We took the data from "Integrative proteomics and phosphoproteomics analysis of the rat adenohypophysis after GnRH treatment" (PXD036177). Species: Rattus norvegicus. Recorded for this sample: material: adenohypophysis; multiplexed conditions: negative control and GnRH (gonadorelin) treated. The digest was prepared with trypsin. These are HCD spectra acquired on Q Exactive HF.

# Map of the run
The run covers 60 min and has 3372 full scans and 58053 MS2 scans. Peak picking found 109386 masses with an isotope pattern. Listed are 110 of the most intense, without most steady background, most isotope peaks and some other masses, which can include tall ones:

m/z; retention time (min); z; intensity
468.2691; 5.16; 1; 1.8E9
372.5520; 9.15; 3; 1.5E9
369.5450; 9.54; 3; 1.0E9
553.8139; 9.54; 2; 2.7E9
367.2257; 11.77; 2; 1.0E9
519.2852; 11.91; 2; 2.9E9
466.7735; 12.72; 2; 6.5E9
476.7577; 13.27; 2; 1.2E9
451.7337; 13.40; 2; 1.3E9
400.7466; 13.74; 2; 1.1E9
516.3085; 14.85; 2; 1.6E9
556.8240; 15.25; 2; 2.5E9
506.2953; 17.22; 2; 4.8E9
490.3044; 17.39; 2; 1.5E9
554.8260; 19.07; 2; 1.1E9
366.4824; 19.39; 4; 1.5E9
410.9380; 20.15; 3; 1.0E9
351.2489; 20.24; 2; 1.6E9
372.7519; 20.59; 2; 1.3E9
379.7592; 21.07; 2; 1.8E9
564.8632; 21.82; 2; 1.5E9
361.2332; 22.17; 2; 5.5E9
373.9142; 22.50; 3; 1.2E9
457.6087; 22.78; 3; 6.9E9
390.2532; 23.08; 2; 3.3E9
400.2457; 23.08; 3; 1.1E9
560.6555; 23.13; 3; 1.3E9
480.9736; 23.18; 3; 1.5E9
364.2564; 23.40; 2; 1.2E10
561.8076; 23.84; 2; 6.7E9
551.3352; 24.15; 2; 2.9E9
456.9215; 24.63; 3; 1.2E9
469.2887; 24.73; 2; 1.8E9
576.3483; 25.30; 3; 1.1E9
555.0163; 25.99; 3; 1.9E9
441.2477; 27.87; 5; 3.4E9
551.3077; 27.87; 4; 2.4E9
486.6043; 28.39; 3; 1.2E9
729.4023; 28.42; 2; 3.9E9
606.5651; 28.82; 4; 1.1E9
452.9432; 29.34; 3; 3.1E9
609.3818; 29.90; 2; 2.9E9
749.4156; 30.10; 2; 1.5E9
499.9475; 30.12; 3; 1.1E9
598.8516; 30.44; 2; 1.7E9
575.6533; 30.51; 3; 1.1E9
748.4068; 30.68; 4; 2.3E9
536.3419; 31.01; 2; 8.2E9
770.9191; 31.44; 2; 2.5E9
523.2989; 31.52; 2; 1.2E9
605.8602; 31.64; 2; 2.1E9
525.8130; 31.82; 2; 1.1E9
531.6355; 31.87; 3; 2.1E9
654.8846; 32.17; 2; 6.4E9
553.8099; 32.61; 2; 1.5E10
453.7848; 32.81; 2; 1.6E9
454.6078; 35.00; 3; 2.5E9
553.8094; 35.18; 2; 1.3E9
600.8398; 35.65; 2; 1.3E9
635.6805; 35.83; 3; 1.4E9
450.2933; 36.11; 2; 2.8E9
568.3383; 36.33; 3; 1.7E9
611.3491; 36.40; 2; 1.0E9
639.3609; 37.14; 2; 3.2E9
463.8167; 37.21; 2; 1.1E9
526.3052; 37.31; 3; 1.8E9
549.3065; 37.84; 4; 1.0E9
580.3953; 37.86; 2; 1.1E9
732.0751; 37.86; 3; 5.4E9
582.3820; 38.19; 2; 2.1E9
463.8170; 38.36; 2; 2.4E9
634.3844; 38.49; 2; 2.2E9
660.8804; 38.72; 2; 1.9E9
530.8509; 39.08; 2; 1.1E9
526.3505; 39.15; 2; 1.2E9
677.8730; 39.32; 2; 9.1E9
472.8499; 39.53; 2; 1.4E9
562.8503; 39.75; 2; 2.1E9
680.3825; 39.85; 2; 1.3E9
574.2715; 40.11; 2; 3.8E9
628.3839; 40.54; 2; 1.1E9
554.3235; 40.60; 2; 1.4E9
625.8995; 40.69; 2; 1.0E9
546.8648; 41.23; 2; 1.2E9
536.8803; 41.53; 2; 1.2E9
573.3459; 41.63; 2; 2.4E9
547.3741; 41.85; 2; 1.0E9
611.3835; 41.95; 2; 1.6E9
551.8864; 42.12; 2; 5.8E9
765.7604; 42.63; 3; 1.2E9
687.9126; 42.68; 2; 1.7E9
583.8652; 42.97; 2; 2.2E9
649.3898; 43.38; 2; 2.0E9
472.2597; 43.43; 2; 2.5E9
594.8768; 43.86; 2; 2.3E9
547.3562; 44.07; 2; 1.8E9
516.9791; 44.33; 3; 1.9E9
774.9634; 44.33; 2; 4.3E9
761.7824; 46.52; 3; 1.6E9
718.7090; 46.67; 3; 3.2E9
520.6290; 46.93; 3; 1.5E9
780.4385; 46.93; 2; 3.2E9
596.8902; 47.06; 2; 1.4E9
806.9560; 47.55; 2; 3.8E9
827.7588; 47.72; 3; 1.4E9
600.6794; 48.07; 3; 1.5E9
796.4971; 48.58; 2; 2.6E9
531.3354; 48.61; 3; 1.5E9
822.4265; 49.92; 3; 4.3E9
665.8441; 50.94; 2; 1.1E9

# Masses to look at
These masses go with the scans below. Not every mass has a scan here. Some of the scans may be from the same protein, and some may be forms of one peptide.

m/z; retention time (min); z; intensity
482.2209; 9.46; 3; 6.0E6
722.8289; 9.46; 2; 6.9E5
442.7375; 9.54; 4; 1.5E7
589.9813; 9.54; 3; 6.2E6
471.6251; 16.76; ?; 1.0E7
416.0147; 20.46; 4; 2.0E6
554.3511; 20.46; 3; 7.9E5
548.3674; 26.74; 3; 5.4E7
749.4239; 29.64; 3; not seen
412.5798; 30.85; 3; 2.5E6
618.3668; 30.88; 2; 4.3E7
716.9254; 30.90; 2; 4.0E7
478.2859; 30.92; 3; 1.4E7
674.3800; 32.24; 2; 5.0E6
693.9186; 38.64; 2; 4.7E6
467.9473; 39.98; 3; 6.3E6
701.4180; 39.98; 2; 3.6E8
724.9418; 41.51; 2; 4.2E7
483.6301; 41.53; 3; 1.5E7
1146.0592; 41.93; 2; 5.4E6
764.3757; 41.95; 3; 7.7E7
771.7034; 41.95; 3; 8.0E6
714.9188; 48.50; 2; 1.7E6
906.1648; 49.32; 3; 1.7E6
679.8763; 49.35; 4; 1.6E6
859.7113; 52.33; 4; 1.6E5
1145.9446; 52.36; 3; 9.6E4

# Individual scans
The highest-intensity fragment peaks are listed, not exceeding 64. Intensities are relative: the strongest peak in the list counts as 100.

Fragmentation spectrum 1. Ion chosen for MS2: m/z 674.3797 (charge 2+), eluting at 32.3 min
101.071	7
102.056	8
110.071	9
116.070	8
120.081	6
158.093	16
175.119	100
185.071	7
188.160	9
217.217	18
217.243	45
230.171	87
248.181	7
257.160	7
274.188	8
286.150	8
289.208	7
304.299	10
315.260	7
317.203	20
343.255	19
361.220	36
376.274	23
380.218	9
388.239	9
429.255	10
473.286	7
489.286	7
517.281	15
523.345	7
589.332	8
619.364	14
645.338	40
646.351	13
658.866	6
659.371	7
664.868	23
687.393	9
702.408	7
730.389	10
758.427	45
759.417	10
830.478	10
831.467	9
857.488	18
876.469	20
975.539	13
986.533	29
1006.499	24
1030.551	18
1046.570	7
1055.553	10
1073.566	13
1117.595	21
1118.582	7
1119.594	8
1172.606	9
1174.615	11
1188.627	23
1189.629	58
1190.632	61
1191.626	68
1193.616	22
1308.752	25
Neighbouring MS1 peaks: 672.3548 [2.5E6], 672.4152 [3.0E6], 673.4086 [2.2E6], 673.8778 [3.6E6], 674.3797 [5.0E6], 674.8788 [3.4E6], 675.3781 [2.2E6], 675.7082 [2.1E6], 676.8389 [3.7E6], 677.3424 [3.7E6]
Marked peaks:
| m/z | ion |
|---|---|
| 175.119 | y1+ +R |
| 274.188 | y2+ +V |
| 361.220 | y3+ +S |
| 589.332 | y5+ +VE |
| 702.408 | y6+ +I |
| 830.478 | y7+ +Q |
| 1030.551 | y9+ +AE |
| 317.203 | b1+ +(tmt)-S |
| 388.239 | b2+ +A |
| 517.281 | b3+ +E |
| 645.338 | b4+ +Q |
| 758.427 | b5+ +I |
| 857.488 | b6+ +V |
| 986.533 | b7+ +E |
| 1073.566 | b8+ +S |
| 158.093 | y1-NH3+ |
| 257.160 | y2-NH3+ |
| 1055.553 | b8-H2O+ |
| 289.208 | a1+ |
| 489.286 | a3+ |
| 664.868 | precursor-H2O++ |
| 101.071 | imm. Q |
| 102.056 | imm. E |
| 230.171 | tag ion |
First choice: (tmt)-SAEQIVESVR picked at isotope +1, confident
From: Thymidine phosphorylase (Sco2, A0A8I5ZWG1)

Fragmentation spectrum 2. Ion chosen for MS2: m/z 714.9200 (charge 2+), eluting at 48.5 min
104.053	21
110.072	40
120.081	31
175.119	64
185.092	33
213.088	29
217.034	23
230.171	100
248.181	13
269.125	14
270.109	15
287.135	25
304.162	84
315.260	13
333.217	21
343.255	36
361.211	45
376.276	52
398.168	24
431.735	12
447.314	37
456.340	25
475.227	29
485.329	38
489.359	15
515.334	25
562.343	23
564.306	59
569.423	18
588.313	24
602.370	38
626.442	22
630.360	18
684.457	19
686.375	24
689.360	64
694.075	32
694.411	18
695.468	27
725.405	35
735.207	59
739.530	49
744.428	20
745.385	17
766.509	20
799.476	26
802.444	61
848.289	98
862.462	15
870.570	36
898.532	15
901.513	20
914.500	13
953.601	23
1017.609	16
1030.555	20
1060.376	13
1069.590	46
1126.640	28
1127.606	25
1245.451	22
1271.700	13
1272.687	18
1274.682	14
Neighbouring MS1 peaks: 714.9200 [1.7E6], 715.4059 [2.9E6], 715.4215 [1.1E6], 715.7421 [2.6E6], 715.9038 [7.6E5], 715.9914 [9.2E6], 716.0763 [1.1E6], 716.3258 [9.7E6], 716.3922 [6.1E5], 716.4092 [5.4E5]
Marked peaks: no assignments
First choice: none found
Part of the spectrum fits: (tmt)-LILGLMM(ox)PPAHYDAK(tmt), 3+, precursor 715.41. Ions: y1+ 376.276, y2+ 447.314, b2+ 456.340, y3+ 562.343, b3+ 569.423, b4+ 626.442, y4+ 725.405, b5+ 739.530, y5+ 862.462, b6+ 870.570, b7+ 1017.609, y7+ 1030.555, y8+ 1127.606

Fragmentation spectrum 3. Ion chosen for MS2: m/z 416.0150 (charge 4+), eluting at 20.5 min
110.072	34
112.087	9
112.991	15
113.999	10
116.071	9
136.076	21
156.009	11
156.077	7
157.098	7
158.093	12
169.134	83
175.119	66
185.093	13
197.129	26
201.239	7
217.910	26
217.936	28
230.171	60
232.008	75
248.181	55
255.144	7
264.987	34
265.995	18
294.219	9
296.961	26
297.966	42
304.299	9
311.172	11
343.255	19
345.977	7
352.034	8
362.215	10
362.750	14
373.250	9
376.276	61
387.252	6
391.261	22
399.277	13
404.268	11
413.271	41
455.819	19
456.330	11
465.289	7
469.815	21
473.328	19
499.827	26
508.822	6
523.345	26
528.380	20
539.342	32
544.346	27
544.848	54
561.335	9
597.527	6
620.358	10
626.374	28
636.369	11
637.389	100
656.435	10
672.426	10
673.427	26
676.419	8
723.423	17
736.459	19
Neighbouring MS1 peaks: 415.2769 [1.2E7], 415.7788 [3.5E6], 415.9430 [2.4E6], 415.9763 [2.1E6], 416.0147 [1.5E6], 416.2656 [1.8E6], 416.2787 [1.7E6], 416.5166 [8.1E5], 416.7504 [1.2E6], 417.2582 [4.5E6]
Marked peaks:
| m/z | ion |
|---|---|
| 376.276 | y1+ +K(tmt) |
| 539.342 | y2+ +Y |
| 626.374 | y3+ +S |
| 723.423 | y4+ +P |
| 362.215 | y4++ |
| 294.219 | b1++ +(tmt)-K(tmt) |
| 362.750 | b2++ +H |
| 413.271 | b3++ +T |
| 469.815 | b4++ +L |
| 404.268 | b3-H2O++ |
| 110.072 | imm. H |
| 136.076 | imm. Y |
| 230.171 | tag ion |
First choice: (tmt)-K(tmt)HTLPSYK(tmt), confident
From: PDZ domain-containing protein 8 (Pdzd8, D3ZXY2)

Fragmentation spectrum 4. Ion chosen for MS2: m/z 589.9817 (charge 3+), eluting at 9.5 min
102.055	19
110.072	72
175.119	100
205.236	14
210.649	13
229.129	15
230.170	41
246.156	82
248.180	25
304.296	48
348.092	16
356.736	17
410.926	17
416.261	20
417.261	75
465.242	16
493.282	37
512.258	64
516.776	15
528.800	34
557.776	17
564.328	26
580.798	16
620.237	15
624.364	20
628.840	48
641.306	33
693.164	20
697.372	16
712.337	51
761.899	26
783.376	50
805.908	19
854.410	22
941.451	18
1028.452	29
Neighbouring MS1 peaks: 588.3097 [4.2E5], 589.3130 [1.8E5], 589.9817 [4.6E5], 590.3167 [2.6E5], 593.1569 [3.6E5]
Marked peaks:
| m/z | ion |
|---|---|
| 175.119 | y1+ +R |
| 246.156 | y2+ +A |
| 512.258 | y4+ +HE |
| 641.306 | y5+ +E |
| 712.337 | y6+ +A |
| 783.376 | y7+ +A |
| 854.410 | y8+ +A |
| 941.451 | y9+ +S |
| 493.282 | b8++ |
| 528.800 | b9++ +A |
| 564.328 | b10++ +A |
| 628.840 | b11++ +E |
| 697.372 | b12++ +H |
| 761.899 | b13++ +E |
| 229.129 | y2-NH3+ |
| 624.364 | b4-NH3+ |
| 102.055 | imm. E |
| 110.072 | imm. H |
| 230.170 | tag ion |
First choice: (tmt)-RPASVSSAAAEHEAR, confident
From: Interferon regulatory factor 2 binding protein 2 (Irf2bp2, A0A8I5ZR43)

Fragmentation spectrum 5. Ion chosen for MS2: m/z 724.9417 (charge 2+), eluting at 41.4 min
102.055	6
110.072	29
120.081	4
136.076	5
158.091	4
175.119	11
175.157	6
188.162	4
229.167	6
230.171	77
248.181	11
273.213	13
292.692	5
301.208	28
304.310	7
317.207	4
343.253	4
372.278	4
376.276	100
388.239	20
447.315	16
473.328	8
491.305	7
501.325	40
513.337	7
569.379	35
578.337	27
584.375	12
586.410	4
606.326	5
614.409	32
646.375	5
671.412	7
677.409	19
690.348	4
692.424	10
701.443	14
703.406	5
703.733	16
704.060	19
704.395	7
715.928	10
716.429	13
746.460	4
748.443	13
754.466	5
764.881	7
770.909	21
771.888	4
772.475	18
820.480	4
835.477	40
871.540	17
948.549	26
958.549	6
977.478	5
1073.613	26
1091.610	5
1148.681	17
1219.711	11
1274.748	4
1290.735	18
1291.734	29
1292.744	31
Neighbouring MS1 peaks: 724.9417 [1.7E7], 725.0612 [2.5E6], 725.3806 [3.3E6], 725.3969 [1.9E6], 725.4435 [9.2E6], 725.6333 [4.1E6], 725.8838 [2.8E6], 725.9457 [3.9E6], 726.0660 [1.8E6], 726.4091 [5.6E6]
Marked peaks:
| m/z | ion |
|---|---|
| 376.276 | y1+ +K(tmt) |
| 491.305 | y2+ +D |
| 578.337 | y3+ +S |
| 677.409 | y4+ +V |
| 748.443 | y5+ +A |
| 835.477 | y6+ +S |
| 948.549 | y7+ +I |
| 1148.681 | y9+ +SL |
| 301.208 | b1+ +(tmt)-A |
| 388.239 | b2+ +S |
| 501.325 | b3+ +L |
| 614.409 | b4+ +I |
| 701.443 | b5+ +S |
| 772.475 | b6+ +A |
| 871.540 | b7+ +V |
| 1073.613 | b9+ +SD |
| 754.466 | b6-H2O+ |
| 273.213 | a1+ |
| 473.328 | a3+ |
| 715.928 | precursor-H2O++ |
| 716.429 | precursor-NH3++ |
| 230.171 | tag ion |
First choice: (tmt)-ASLISAVSDK(tmt), confident
From: Tumor susceptibility gene 101 protein (Tsg101, Q6IRE4)

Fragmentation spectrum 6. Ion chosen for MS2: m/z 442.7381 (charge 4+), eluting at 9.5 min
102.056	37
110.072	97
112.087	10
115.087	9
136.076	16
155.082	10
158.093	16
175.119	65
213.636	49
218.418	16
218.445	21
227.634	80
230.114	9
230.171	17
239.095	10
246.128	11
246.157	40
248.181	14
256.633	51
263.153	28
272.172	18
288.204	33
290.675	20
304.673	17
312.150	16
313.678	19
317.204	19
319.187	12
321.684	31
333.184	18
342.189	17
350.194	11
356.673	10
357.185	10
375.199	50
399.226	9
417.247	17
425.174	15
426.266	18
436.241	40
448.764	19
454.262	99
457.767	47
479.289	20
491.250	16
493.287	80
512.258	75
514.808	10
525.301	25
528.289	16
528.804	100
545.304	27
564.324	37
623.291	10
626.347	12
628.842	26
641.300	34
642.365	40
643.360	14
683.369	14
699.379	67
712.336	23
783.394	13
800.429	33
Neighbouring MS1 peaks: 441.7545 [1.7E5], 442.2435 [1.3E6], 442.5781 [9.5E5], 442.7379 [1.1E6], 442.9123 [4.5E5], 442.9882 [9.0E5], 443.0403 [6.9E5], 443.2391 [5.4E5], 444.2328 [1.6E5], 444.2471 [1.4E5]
Same neutral mass as scan 4, in a different charge state and at about the same time. Shared peaks include that scan's b9++, b10++, b11++, y1+, y2+, y4+, y5+ and y6+.
Marked peaks:
| m/z | ion |
|---|---|
| 175.119 | y1+ +R |
| 246.157 | y2+ +A |
| 375.199 | y3+ +E |
| 512.258 | y4+ +H |
| 256.633 | y4++ |
| 641.300 | y5+ +E |
| 712.336 | y6+ +A |
| 356.673 | y6++ |
| 457.767 | b7++ |
| 493.287 | b8++ +A |
| 528.804 | b9++ +A |
| 564.324 | b10++ +A |
| 628.842 | b11++ +E |
| 158.093 | y1-NH3+ |
| 357.185 | y3-H2O+ |
| 623.291 | y5-H2O+ |
| 312.150 | y5-H2O++ |
| 448.764 | b7-H2O++ |
| 230.114 | internal SAA |
| 102.056 | imm. E |
| 110.072 | imm. H |
| 112.087 | imm. R-NH3 |
| 230.171 | tag ion |
First choice: (tmt)-RPASVSSAAAEHEAR, confident
From: Interferon regulatory factor 2 binding protein 2 (Irf2bp2, A0A8I5ZR43)

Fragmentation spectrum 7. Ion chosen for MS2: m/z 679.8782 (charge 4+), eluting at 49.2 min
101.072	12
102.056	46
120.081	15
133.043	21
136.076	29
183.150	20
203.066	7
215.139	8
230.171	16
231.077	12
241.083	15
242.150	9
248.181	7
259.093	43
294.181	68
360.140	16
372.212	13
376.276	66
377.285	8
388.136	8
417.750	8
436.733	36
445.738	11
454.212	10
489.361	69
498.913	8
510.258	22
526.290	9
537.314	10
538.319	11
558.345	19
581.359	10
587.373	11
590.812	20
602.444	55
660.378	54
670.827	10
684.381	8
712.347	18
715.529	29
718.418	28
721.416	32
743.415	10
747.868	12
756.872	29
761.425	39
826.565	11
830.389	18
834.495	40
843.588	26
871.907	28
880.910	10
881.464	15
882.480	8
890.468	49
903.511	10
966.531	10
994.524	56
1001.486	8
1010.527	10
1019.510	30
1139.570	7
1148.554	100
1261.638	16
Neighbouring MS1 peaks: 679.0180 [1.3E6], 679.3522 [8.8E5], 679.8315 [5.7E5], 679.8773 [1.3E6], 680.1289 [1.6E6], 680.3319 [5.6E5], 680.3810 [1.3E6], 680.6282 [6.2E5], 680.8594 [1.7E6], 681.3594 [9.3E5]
Marked peaks:
| m/z | ion |
|---|---|
| 376.276 | y1+ +K(tmt) |
| 489.361 | y2+ +L |
| 602.444 | y3+ +L |
| 715.529 | y4+ +I |
| 843.588 | y5+ +Q |
| 581.359 | b3+ +(tmt)-TLH |
| 881.464 | b6+ +QGD |
| 526.290 | b8++ +GL |
| 590.812 | b9++ +E |
| 670.827 | b10++ +C(cam) |
| 756.872 | b12++ +TA |
| 830.389 | b13++ +M(ox) |
| 880.910 | b14++ +T |
| 1001.486 | b16++ +IQ |
| 826.565 | y5-NH3+ |
| 712.347 | b11-H2O++ |
| 747.868 | b12-H2O++ |
| 871.907 | b14-H2O++ |
| 101.072 | imm. Q |
| 102.056 | imm. E |
| 133.043 | imm. C(cam) |
| 230.171 | tag ion |
First choice: (tmt)-TLHQGDGLEC(cam)TAM(ox)TIQILLK(tmt), confident
From: Coatomer subunit epsilon (Cope_predicted, A6KA60)

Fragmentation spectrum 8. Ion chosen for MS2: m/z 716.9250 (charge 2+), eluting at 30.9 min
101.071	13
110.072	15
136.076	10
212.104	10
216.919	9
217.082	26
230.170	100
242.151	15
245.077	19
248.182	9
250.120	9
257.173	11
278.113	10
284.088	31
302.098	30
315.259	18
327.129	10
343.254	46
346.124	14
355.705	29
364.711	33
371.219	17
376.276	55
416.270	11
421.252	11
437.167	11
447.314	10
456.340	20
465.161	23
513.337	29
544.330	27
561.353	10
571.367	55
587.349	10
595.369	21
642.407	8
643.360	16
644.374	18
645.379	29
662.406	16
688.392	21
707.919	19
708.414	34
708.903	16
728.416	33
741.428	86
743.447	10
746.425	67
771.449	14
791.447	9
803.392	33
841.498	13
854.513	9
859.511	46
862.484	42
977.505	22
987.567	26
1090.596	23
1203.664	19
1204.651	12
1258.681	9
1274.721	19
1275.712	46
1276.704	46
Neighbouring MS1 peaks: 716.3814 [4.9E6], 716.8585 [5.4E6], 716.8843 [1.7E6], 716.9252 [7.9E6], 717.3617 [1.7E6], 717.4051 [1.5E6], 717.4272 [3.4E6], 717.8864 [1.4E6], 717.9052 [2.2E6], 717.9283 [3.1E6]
Marked peaks:
| m/z | ion |
|---|---|
| 376.276 | y1+ +K(tmt) |
| 447.314 | y2+ +A |
| 561.353 | y3+ +N |
| 662.406 | y4+ +T |
| 791.447 | y5+ +E |
| 862.484 | y6+ +A |
| 977.505 | y7+ +D |
| 1090.596 | y8+ +I |
| 343.254 | b1+ +(tmt)-L |
| 456.340 | b2+ +I |
| 571.367 | b3+ +D |
| 642.407 | b4+ +A |
| 771.449 | b5+ +E |
| 544.330 | y3-NH3+ |
| 645.379 | y4-NH3+ |
| 315.259 | a1+ |
| 743.447 | a5+ |
| 707.919 | precursor-H2O++ |
| 708.414 | precursor-NH3++ |
| 230.170 | tag ion |
First choice: (tmt)-LIDAETNAK(tmt), confident
From: Triokinase/FMN cyclase (Tkfc, Q4KLZ6)

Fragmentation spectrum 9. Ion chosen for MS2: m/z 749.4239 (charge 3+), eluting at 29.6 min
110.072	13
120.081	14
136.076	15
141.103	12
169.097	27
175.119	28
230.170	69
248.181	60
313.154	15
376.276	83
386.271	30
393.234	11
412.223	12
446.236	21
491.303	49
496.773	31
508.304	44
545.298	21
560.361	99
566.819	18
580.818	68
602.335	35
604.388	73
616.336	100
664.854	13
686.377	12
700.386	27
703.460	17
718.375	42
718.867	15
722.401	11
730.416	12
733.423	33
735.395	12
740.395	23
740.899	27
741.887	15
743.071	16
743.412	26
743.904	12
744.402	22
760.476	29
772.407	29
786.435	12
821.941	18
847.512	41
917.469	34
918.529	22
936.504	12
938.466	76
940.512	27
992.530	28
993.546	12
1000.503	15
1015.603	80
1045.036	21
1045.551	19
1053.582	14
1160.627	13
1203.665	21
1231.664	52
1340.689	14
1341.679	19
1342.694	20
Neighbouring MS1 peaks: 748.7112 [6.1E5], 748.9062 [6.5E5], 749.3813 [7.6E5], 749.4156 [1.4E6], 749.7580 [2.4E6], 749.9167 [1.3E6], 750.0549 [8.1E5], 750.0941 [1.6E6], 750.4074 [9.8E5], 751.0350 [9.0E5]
Marked peaks:
| m/z | ion |
|---|---|
| 376.276 | y1+ +K(tmt) |
| 491.303 | y2+ +D |
| 604.388 | y3+ +L |
| 703.460 | y4+ +V |
| 760.476 | y5+ +G |
| 847.512 | y6+ +S |
| 1015.603 | y8+ +PA |
| 508.304 | y8++ |
| 386.271 | b1+ +(tmt)-R |
| 992.530 | b7+ |
| 496.773 | b7++ |
| 545.298 | b8++ +P |
| 1160.627 | b9+ +A |
| 580.818 | b9++ |
| 1231.664 | b10+ +A |
| 616.336 | b10++ |
| 700.386 | b12++ +PA |
| 743.904 | b13++ +S |
| 772.407 | b14++ +G |
| 821.941 | b15++ +V |
| 1203.665 | a10+ |
| 743.412 | precursor-H2O+++ |
| 141.103 | internal PA-CO |
| 169.097 | internal PA |
| 313.154 | internal PASG |
| 412.223 | internal PASGV |
| 230.170 | tag ion |
| 744.402 | b13++ 13C |
First choice: (tmt)-RPPPEGEPAAPASGVLDK(tmt), confident
From: Anoctamin (Ano8, A0A8I6GCQ3)

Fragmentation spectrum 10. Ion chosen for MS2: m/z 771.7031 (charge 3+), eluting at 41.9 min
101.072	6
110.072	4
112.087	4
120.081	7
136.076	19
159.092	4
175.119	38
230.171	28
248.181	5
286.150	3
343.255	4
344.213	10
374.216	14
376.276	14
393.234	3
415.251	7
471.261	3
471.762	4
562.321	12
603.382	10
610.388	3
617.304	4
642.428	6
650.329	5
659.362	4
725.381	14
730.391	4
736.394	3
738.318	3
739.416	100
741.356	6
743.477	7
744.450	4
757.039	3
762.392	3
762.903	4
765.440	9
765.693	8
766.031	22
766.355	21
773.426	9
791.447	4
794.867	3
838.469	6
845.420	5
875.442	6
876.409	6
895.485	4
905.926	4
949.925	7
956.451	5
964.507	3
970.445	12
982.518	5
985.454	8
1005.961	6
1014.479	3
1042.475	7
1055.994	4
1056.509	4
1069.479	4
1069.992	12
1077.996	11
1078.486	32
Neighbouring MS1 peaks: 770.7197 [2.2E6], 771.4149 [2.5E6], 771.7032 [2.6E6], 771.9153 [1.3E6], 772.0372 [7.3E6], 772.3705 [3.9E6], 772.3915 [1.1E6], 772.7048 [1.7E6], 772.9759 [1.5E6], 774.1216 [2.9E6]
Marked peaks: no assignments
First choice: none found

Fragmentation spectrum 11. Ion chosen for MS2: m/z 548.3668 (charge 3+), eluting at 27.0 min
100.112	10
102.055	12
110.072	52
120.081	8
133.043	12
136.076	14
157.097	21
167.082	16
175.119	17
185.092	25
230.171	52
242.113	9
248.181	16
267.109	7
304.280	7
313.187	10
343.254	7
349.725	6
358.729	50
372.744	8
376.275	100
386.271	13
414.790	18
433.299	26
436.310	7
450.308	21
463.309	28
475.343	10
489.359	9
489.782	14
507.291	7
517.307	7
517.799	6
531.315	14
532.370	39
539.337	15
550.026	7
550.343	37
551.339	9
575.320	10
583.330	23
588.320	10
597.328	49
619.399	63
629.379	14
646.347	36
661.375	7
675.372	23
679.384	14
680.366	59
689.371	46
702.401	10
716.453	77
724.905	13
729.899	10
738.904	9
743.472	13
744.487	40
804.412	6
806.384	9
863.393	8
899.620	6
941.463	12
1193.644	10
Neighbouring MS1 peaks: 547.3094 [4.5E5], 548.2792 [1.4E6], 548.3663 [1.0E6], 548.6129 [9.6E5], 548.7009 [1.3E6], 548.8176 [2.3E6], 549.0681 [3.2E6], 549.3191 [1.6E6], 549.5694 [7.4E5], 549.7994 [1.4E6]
Marked peaks:
| m/z | ion |
|---|---|
| 376.275 | y1+ +K(tmt) |
| 489.359 | y2+ +L |
| 744.487 | y5+ +PGT |
| 372.744 | y5++ |
| 414.790 | b4++ |
| 899.620 | b5+ +A |
| 450.308 | b5++ |
| 230.171 | tag ion |
First choice: (tmt)-K(tmt)VAAAPGTLK(tmt), fairly confident
From: a variant or close relative of Large ribosomal subunit protein uL30 (Rpl7, P05426)
Likely also present: (tmt)-RPPTAPENTPSVPSGVK(tmt), 4+, precursor 548.82. Ions: y2+ 475.343, y3+ 532.370, y4+ 619.399, y5+ 716.453, b9+ 1193.644

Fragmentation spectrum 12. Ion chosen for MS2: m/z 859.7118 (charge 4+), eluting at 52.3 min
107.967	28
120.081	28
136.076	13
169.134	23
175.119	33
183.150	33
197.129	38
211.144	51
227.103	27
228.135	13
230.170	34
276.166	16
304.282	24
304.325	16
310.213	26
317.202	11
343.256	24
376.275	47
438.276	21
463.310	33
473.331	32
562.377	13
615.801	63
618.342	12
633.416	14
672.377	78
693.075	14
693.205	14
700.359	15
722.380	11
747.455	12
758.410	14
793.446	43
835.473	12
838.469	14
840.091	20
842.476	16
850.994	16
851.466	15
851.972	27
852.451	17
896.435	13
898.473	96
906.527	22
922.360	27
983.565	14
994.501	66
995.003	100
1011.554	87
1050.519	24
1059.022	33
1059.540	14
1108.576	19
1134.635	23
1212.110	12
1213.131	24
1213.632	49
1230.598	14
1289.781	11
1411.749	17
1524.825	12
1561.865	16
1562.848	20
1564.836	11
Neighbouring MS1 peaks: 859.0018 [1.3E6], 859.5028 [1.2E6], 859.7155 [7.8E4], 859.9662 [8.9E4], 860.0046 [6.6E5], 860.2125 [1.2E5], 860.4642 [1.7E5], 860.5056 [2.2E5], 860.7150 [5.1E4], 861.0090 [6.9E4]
Marked peaks:
| m/z | ion |
|---|---|
| 175.119 | y1+ +R |
| 618.342 | y6+ |
| 1230.598 | y11+ |
| 615.801 | y11++ |
| 896.435 | y16++ |
| 994.501 | y18++ +PV |
| 1213.131 | y22++ |
| 343.256 | b1+ +(tmt)-L |
| 672.377 | b4+ +EAE |
| 898.473 | b6+ +PE |
| 1011.554 | b7+ +L |
| 983.565 | a7+ |
| 310.213 | internal PLV |
| 120.081 | imm. F |
| 230.170 | tag ion |
| 995.003 | y18++ 13C |
| 1213.632 | y22++ 13C |
First choice: (tmt)-LEAEPELPLVQPVFVTVDPERDDVAAMAR, fairly confident
From: Thymidine phosphorylase (Sco2, A0A8I5ZWG1)

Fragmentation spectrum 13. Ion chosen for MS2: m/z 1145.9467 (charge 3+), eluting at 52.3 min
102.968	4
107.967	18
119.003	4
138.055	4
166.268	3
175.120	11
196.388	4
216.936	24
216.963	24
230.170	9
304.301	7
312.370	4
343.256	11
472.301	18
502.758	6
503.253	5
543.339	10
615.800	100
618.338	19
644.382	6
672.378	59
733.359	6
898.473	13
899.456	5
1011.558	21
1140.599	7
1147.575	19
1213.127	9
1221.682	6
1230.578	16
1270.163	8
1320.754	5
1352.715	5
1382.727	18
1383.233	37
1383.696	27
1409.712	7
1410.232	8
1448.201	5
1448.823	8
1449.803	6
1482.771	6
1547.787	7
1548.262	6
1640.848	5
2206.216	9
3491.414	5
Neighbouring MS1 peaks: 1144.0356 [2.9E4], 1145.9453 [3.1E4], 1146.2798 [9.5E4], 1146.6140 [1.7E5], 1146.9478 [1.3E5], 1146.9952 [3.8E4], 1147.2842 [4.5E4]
The same neutral mass as scan 12, at another charge and at about the same time. The peaks in common include that scan's b4+, b6+, b7+, y1+, y6+, y11+, y11++ and y22++.
Marked peaks:
| m/z | ion |
|---|---|
| 175.120 | y1+ +R |
| 618.338 | y6+ |
| 733.359 | y7+ +D |
| 502.758 | y9++ +RD |
| 1230.578 | y11+ +PE |
| 615.800 | y11++ |
| 1213.127 | y22++ |
| 1382.727 | y25++ +PEL |
| 1482.771 | y27++ +AE |
| 343.256 | b1+ +(tmt)-L |
| 472.301 | b2+ +E |
| 543.339 | b3+ +A |
| 672.378 | b4+ +E |
| 898.473 | b6+ +PE |
| 1011.558 | b7+ +L |
| 1221.682 | b9+ +PL |
| 1320.754 | b10+ +V |
| 1448.823 | b11+ +Q |
| 2206.216 | b18+ |
| 1409.712 | b23++ |
| 644.382 | a4+ |
| 230.170 | tag ion |
| 1383.233 | y25++ 13C |
First choice: (tmt)-LEAEPELPLVQPVFVTVDPERDDVAAMAR, confident
From: Thymidine phosphorylase (Sco2, A0A8I5ZWG1)

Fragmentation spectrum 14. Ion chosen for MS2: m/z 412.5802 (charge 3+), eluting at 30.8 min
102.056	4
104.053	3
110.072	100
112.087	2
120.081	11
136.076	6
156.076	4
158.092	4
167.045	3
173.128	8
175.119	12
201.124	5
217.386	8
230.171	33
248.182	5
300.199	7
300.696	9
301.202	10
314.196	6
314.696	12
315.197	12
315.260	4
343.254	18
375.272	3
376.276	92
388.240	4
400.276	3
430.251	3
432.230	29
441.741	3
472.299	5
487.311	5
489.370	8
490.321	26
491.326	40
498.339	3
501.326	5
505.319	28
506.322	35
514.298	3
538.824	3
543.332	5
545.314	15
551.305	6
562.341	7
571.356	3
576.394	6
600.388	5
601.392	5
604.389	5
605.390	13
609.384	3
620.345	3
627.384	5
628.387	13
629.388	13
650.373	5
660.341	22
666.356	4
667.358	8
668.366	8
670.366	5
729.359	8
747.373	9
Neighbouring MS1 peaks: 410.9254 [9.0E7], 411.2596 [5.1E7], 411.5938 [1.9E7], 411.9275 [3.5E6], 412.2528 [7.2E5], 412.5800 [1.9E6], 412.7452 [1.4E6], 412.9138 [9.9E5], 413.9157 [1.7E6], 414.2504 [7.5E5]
Marked peaks:
| m/z | ion |
|---|---|
| 376.276 | y1+ +K(tmt) |
| 576.394 | y3+ +SL |
| 432.230 | b2+ +(tmt)-SD |
| 545.314 | b3+ +L |
| 660.341 | b4+ +D |
| 747.373 | b5+ +S |
| 729.359 | b5-H2O+ |
| 230.171 | tag ion |
First choice: (tmt)-SDLDSLK(tmt), fairly confident
From: Triokinase/FMN cyclase (Tkfc, Q4KLZ6)

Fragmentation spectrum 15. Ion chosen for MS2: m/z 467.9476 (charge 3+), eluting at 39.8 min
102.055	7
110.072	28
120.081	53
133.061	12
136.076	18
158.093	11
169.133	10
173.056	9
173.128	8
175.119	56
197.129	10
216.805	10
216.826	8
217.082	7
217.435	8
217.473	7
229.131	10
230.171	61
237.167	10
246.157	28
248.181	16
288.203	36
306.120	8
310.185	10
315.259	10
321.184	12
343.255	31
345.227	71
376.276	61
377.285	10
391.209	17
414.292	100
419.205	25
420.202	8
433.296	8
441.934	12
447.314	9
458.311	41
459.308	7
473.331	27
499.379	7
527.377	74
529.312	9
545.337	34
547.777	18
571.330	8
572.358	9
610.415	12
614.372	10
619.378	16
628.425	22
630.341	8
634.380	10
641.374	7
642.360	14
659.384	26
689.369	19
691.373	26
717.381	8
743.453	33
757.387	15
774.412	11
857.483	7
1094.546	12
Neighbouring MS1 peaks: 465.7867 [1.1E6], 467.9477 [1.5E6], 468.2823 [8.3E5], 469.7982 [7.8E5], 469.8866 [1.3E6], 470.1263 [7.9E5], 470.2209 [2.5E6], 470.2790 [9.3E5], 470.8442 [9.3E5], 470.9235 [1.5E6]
Marked peaks:
| m/z | ion |
|---|---|
| 175.119 | y1+ +R |
| 246.157 | y2+ +A |
| 345.227 | y3+ +V |
| 458.311 | y4+ +L |
| 545.337 | y5+ +S |
| 659.384 | y6+ +N |
| 774.412 | y7+ +D |
| 343.255 | b1+ +(tmt)-I |
| 414.292 | b2+ +A |
| 527.377 | b3+ +L |
| 628.425 | b4+ +T |
| 743.453 | b5+ +D |
| 158.093 | y1-NH3+ |
| 229.131 | y2-NH3+ |
| 641.374 | y6-H2O+ |
| 642.360 | y6-NH3+ |
| 757.387 | y7-NH3+ |
| 610.415 | b4-H2O+ |
| 315.259 | a1+ |
| 499.379 | a3+ |
| 217.082 | internal TD |
| 230.171 | tag ion |
First choice: (tmt)-IALTDNSLVAR, confident
From: Large ribosomal subunit protein uL30 (Rpl7, P05426)

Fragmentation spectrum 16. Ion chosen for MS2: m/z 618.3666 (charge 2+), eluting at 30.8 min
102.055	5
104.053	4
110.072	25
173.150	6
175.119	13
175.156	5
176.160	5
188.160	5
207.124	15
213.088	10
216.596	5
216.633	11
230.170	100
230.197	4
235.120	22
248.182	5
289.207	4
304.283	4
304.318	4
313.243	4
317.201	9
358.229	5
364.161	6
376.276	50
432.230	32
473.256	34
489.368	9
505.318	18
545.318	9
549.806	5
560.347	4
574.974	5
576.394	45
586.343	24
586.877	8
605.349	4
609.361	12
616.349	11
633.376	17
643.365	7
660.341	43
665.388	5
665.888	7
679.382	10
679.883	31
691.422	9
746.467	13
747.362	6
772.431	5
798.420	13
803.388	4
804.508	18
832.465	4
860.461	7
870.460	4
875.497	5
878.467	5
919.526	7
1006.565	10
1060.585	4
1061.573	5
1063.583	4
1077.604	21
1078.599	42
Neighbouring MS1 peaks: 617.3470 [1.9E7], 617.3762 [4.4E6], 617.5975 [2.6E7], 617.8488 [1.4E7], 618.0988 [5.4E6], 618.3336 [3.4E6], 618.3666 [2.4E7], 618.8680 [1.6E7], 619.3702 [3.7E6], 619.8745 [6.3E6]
Same neutral mass as scan 14, in a different charge state and at about the same time. Shared peaks include scan 14's b2+, b3+, b4+, b5+, y1+ and y3+.
Marked peaks:
| m/z | ion |
|---|---|
| 376.276 | y1+ +K(tmt) |
| 489.368 | y2+ +L |
| 576.394 | y3+ +S |
| 691.422 | y4+ +D |
| 804.508 | y5+ +L |
| 919.526 | y6+ +D |
| 317.201 | b1+ +(tmt)-S |
| 432.230 | b2+ +D |
| 545.318 | b3+ +L |
| 660.341 | b4+ +D |
| 747.362 | b5+ +S |
| 860.461 | b6+ +L |
| 289.207 | a1+ |
| 832.465 | a6+ |
| 609.361 | precursor-H2O++ |
| 230.170 | tag ion |
First choice: (tmt)-SDLDSLK(tmt), confident
From: Triokinase/FMN cyclase (Tkfc, Q4KLZ6)
Likely also present: (tmt)-QDLPDAMK(tmt)PHEIQEK(tmt), 4+, precursor 617.35. Ions: b2+ 473.256, y2+ 505.318, b3+ 586.343, y3+ 633.376, y4+ 746.467, b5+ 798.420

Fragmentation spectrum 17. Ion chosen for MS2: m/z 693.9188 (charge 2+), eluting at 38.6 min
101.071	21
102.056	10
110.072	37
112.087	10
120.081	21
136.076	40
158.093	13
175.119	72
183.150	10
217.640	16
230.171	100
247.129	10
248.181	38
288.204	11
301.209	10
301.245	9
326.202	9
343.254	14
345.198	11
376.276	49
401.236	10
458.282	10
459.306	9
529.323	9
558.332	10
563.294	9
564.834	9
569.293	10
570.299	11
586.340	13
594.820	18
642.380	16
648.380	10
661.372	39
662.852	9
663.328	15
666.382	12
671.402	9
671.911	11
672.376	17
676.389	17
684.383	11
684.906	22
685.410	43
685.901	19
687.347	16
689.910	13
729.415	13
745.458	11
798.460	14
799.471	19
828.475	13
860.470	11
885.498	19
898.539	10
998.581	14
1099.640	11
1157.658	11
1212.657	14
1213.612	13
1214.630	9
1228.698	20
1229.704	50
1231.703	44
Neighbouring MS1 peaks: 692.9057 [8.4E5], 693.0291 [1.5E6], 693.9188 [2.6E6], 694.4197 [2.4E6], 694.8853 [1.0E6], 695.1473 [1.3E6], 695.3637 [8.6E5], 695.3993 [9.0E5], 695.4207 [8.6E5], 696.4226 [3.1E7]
Marked peaks:
| m/z | ion |
|---|---|
| 175.119 | y1+ +R |
| 288.204 | y2+ +L |
| 745.458 | y7+ |
| 401.236 | b2+ +(tmt)-GN |
| 642.380 | b4+ +LQ |
| 729.415 | b5+ +S |
| 828.475 | b6+ +V |
| 885.498 | b7+ +G |
| 998.581 | b8+ +L |
| 1099.640 | b9+ +T |
| 158.093 | y1-NH3+ |
| 684.906 | precursor-H2O++ |
| 685.410 | precursor-NH3++ |
| 101.071 | imm. Q |
| 112.087 | imm. R-NH3 |
| 230.171 | tag ion |
First choice: (tmt)-GNLQSVGLTLR, confident
From: PDZ domain-containing protein 8 (Pdzd8, D3ZXY2)

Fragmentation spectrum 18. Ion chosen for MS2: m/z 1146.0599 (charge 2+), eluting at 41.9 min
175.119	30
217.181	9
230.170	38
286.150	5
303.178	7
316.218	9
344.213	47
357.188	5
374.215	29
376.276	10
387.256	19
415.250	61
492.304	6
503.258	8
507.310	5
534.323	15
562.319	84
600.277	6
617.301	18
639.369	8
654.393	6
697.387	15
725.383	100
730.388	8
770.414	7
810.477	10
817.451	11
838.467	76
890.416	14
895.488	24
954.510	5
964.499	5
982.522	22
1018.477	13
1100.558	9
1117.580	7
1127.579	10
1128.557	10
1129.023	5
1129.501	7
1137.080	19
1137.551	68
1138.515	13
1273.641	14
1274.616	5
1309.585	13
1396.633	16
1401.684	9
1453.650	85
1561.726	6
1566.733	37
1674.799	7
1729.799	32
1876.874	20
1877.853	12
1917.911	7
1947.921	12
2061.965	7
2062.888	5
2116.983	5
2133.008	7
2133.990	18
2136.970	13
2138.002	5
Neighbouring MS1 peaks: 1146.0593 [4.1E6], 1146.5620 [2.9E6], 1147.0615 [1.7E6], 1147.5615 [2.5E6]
Marked peaks:
| m/z | ion |
|---|---|
| 175.119 | y1+ +R |
| 303.178 | y2+ +Q |
| 374.215 | y3+ +A |
| 503.258 | y4+ +E |
| 617.301 | y5+ +N |
| 730.388 | y6+ +I |
| 890.416 | y7+ +C(cam) |
| 1018.477 | y8+ +Q |
| 1309.585 | y10+ +YQ |
| 1396.633 | y11+ +S |
| 1453.650 | y12+ +G |
| 1566.733 | y13+ +I |
| 1729.799 | y14+ +Y |
| 1876.874 | y15+ +F |
| 1947.921 | y16+ +A |
| 344.213 | b1+ +(tmt)-N |
| 415.250 | b2+ +A |
| 562.319 | b3+ +F |
| 725.383 | b4+ +Y |
| 838.467 | b5+ +I |
| 895.488 | b6+ +G |
| 982.522 | b7+ +S |
| 1273.641 | b9+ +YQ |
| 1561.726 | b11+ +QC(cam) |
| 1917.911 | b14+ +INE |
| 2116.983 | b16+ +AQ |
| 286.150 | y2-NH3+ |
| 357.188 | y3-NH3+ |
| 600.277 | y5-NH3+ |
| 1129.501 | y9-NH3+ |
| 1127.579 | b8-H2O+ |
| 1128.557 | b8-NH3+ |
| 316.218 | a1+ |
| 387.256 | a2+ |
| 534.323 | a3+ |
| 697.387 | a4+ |
| 810.477 | a5+ |
| 1137.551 | precursor-NH3++ |
| 230.170 | tag ion |
First choice: (tmt)-NAFYIGSYQQC(cam)INEAQR, confident
From: Coatomer subunit epsilon (Cope_predicted, A6KA60)

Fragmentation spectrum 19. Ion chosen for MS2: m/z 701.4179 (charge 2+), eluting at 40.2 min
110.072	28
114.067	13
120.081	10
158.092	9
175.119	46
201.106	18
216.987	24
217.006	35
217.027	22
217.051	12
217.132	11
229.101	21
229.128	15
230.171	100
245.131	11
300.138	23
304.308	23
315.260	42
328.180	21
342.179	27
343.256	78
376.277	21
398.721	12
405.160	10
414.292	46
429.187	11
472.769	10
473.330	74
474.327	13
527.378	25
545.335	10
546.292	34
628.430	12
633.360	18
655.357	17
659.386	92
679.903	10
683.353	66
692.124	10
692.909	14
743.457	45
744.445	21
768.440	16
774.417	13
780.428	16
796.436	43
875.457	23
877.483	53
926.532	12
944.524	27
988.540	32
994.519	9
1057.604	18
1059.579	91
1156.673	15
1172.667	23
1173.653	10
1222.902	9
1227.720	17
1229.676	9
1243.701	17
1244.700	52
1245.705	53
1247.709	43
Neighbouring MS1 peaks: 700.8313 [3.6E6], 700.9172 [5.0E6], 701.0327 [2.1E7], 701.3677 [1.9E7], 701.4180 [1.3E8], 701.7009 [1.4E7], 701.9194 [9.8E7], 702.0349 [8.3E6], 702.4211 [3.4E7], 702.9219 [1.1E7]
Same neutral mass as scan 15, in a different charge state and at about the same time. Recurring here: that scan's b2+, b3+, b4+, b5+, y1+, y5+, y6+ and y7+.
Marked peaks:
| m/z | ion |
|---|---|
| 175.119 | y1+ +R |
| 545.335 | y5+ |
| 659.386 | y6+ +N |
| 774.417 | y7+ +D |
| 875.457 | y8+ +T |
| 988.540 | y9+ +L |
| 1059.579 | y10+ +A |
| 343.256 | b1+ +(tmt)-I |
| 414.292 | b2+ +A |
| 527.378 | b3+ +L |
| 628.430 | b4+ +T |
| 743.457 | b5+ +D |
| 944.524 | b7+ +NS |
| 1057.604 | b8+ +L |
| 1156.673 | b9+ +V |
| 1227.720 | b10+ +A |
| 158.092 | y1-NH3+ |
| 229.128 | y2-NH3+ |
| 926.532 | b7-H2O+ |
| 315.260 | a1+ |
| 692.909 | precursor-NH3++ |
| 230.171 | tag ion |
First choice: (tmt)-IALTDNSLVAR, confident
From: Large ribosomal subunit protein uL30 (Rpl7, P05426)

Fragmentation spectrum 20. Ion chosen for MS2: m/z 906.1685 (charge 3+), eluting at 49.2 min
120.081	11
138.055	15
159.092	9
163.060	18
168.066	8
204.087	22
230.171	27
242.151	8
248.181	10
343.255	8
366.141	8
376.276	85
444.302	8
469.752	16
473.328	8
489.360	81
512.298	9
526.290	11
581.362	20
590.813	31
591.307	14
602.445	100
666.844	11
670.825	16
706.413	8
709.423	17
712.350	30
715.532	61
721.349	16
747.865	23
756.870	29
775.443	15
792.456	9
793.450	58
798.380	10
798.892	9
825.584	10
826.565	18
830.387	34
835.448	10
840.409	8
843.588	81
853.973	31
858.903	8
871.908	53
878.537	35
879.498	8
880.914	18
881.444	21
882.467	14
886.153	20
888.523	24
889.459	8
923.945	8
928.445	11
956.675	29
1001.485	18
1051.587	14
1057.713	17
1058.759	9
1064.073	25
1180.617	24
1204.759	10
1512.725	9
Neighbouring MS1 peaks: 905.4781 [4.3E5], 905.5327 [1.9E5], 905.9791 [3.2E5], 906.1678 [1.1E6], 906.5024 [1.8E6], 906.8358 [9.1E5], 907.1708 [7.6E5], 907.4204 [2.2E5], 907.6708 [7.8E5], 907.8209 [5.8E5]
Same neutral mass as scan 7, in a different charge state and at about the same time. Shared peaks include scan 7's b13++, b14++, b16++, y1+, y2+, y3+, y4+ and y5+.
Marked peaks:
| m/z | ion |
|---|---|
| 376.276 | y1+ +K(tmt) |
| 489.360 | y2+ +L |
| 602.445 | y3+ +L |
| 715.532 | y4+ +I |
| 843.588 | y5+ +Q |
| 956.675 | y6+ +I |
| 1057.713 | y7+ +T |
| 1204.759 | y8+ +M(ox) |
| 444.302 | b2+ +(tmt)-TL |
| 581.362 | b3+ +H |
| 709.423 | b4+ +Q |
| 469.752 | b7++ +GDG |
| 1051.587 | b8+ +L |
| 526.290 | b8++ |
| 1180.617 | b9+ +E |
| 590.813 | b9++ |
| 670.825 | b10++ +C(cam) |
| 721.349 | b11++ +T |
| 1512.725 | b12+ +A |
| 756.870 | b12++ |
| 830.387 | b13++ +M(ox) |
| 880.914 | b14++ +T |
| 1001.485 | b16++ +IQ |
| 826.565 | y5-NH3+ |
| 712.350 | b11-H2O++ |
| 747.865 | b12-H2O++ |
| 871.908 | b14-H2O++ |
| 928.445 | b15-H2O++ |
| 242.151 | internal IQ |
| 230.171 | tag ion |
First choice: (tmt)-TLHQGDGLEC(cam)TAM(ox)TIQILLK(tmt), confident
From: Coatomer subunit epsilon (Cope_predicted, A6KA60)

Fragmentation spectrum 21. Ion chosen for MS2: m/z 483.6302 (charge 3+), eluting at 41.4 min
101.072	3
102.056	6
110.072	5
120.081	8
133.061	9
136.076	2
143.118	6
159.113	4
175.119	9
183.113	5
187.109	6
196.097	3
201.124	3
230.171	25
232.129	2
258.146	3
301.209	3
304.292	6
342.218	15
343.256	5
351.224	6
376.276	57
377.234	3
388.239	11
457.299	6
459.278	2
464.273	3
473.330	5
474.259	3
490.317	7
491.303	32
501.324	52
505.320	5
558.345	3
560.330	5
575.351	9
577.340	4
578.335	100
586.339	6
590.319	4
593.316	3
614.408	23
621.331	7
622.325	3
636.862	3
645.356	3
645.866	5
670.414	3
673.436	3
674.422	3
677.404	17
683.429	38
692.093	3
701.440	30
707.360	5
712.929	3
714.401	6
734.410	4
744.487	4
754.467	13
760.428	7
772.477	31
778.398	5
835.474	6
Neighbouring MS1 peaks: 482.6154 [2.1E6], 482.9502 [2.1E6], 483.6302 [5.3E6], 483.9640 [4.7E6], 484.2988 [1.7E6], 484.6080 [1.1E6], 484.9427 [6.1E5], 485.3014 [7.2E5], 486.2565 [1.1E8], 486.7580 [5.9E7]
The same neutral mass as scan 5, at another charge and at about the same time. The peaks in common include scan 5's b4+, b5+, b6+, y1+, y2+, y3+, y4+ and y6+.
Marked peaks:
| m/z | ion |
|---|---|
| 376.276 | y1+ +K(tmt) |
| 491.303 | y2+ +D |
| 578.335 | y3+ +S |
| 677.404 | y4+ +V |
| 835.474 | y6+ +SA |
| 301.209 | b1+ +(tmt)-A |
| 388.239 | b2+ +S |
| 501.324 | b3+ +L |
| 614.408 | b4+ +I |
| 701.440 | b5+ +S |
| 772.477 | b6+ +A |
| 560.330 | y3-H2O+ |
| 683.429 | b5-H2O+ |
| 754.467 | b6-H2O+ |
| 473.330 | a3+ |
| 744.487 | a6+ |
| 159.113 | internal VS-CO |
| 183.113 | internal SL-H2O |
| 187.109 | internal VS |
| 201.124 | internal SL |
| 258.146 | internal SAV |
| 230.171 | tag ion |
First choice: (tmt)-ASLISAVSDK(tmt), confident
From: Tumor susceptibility gene 101 protein (Tsg101, Q6IRE4)

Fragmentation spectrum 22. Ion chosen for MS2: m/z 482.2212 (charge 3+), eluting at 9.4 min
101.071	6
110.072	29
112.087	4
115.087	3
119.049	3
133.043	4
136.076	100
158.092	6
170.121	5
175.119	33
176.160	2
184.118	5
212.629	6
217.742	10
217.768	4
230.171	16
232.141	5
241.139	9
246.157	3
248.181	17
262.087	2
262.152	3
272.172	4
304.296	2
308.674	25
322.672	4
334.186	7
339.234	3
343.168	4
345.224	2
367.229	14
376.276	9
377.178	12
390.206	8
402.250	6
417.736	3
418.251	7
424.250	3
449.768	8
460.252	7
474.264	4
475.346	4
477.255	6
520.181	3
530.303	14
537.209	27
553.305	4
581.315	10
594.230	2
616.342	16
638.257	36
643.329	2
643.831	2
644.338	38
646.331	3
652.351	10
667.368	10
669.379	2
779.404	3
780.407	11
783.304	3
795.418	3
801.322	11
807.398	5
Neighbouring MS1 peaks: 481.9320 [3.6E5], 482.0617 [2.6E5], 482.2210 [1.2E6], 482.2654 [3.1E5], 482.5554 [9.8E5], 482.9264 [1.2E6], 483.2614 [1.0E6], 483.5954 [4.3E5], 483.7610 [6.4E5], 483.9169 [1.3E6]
Marked peaks:
| m/z | ion |
|---|---|
| 175.119 | y1+ +R |
| 377.178 | y3+ +SD |
| 537.209 | y4+ +C(cam) |
| 638.257 | y5+ +T |
| 801.322 | y6+ +Y |
| 367.229 | b1+ +(tmt)-H |
| 184.118 | b1++ |
| 424.250 | b2+ +G |
| 212.629 | b2++ |
| 241.139 | b3++ +G |
| 644.338 | b4+ +Y |
| 322.672 | b4++ |
| 807.398 | b5+ +Y |
| 158.092 | y1-NH3+ |
| 520.181 | y4-NH3+ |
| 783.304 | y6-H2O+ |
| 339.234 | a1+ |
| 616.342 | a4+ |
| 779.404 | a5+ |
| 262.087 | internal TC(cam) |
| 110.072 | imm. H |
| 112.087 | imm. R-NH3 |
| 133.043 | imm. C(cam) |
| 136.076 | imm. Y |
| 230.171 | tag ion |
First choice: (tmt)-HGGYYTC(cam)SDR, confident
From: Plasma alpha-L-fucosidase (Fuca2, Q6AYS4)
Likely also present: (tmt)-TSYAQHQQVR, 3+, precursor 482.93. Ions: b2+ 418.251, y4+ 530.303, b3+ 581.315, b4+ 652.351, y5+ 667.368, b5+ 780.407, y6+ 795.418

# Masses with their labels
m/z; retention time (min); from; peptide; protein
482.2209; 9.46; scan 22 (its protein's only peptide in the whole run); (tmt)-HGGYYTC(cam)SDR; Fuca2 (rests on one peptide)
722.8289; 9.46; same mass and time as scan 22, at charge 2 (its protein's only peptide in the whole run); (tmt)-HGGYYTC(cam)SDR; Fuca2 (rests on one peptide)
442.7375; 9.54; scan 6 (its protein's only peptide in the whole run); (tmt)-RPASVSSAAAEHEAR; Irf2bp2 (rests on one peptide)
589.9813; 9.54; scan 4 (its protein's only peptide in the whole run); (tmt)-RPASVSSAAAEHEAR; Irf2bp2 (rests on one peptide)
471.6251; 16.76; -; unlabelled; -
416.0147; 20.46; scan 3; (tmt)-K(tmt)HTLPSYK(tmt); Pdzd8
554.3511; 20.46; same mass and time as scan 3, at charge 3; (tmt)-K(tmt)HTLPSYK(tmt); Pdzd8
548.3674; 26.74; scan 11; (tmt)-K(tmt)VAAAPGTLK(tmt); a variant or close relative of Rpl7
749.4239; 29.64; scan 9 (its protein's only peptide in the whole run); (tmt)-RPPPEGEPAAPASGVLDK(tmt); Ano8 (rests on one peptide)
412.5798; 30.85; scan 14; (tmt)-SDLDSLK(tmt); Tkfc
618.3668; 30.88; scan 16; (tmt)-SDLDSLK(tmt); Tkfc
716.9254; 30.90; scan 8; (tmt)-LIDAETNAK(tmt); Tkfc
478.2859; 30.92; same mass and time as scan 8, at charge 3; (tmt)-LIDAETNAK(tmt); Tkfc
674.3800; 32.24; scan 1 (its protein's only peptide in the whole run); (tmt)-SAEQIVESVR picked at isotope +1; Sco2 (rests on one peptide)
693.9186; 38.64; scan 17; (tmt)-GNLQSVGLTLR; Pdzd8
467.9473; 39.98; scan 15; (tmt)-IALTDNSLVAR; Rpl7
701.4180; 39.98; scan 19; (tmt)-IALTDNSLVAR; Rpl7
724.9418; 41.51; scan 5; (tmt)-ASLISAVSDK(tmt); Tsg101
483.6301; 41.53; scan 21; (tmt)-ASLISAVSDK(tmt); Tsg101
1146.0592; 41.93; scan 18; (tmt)-NAFYIGSYQQC(cam)INEAQR; Coatomer subunit epsilon (A6KA60)
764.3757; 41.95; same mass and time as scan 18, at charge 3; (tmt)-NAFYIGSYQQC(cam)INEAQR; Coatomer subunit epsilon (A6KA60)
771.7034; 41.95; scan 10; unlabelled; -
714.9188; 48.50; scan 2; unlabelled; -
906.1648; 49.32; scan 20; (tmt)-TLHQGDGLEC(cam)TAM(ox)TIQILLK(tmt); Coatomer subunit epsilon (A6KA60)
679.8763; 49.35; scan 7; (tmt)-TLHQGDGLEC(cam)TAM(ox)TIQILLK(tmt); Coatomer subunit epsilon (A6KA60)
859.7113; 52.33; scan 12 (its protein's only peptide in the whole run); (tmt)-LEAEPELPLVQPVFVTVDPERDDVAAMAR; Sco2 (rests on one peptide)
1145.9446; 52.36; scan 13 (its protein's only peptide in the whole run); (tmt)-LEAEPELPLVQPVFVTVDPERDDVAAMAR; Sco2 (rests on one peptide)

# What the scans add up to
- Scans 1, 12 and 13: 2 peptides of Thymidine phosphorylase (Sco2, A0A8I5ZWG1). These scans cover residues 143-171 and 238-247 of its 258 residues.
- Scans 3 and 17: 2 peptides of PDZ domain-containing protein 8 (Pdzd8, D3ZXY2). These scans cover residues 281-288 and 371-381 of its 1152 residues.
- Scans 7, 18 and 20: 2 peptides of Coatomer subunit epsilon (Cope_predicted, A6KA60). These scans cover residues 24-40 and 139-158 of its 285 residues.
- Scans 8, 14 and 16: 2 peptides of Triokinase/FMN cyclase (Tkfc, Q4KLZ6). These scans cover residues 40-46 and 326-334 of its 578 residues.
- Scans 11, 15 and 19: 2 peptides of Large ribosomal subunit protein uL30 (Rpl7, P05426) or of its close relatives.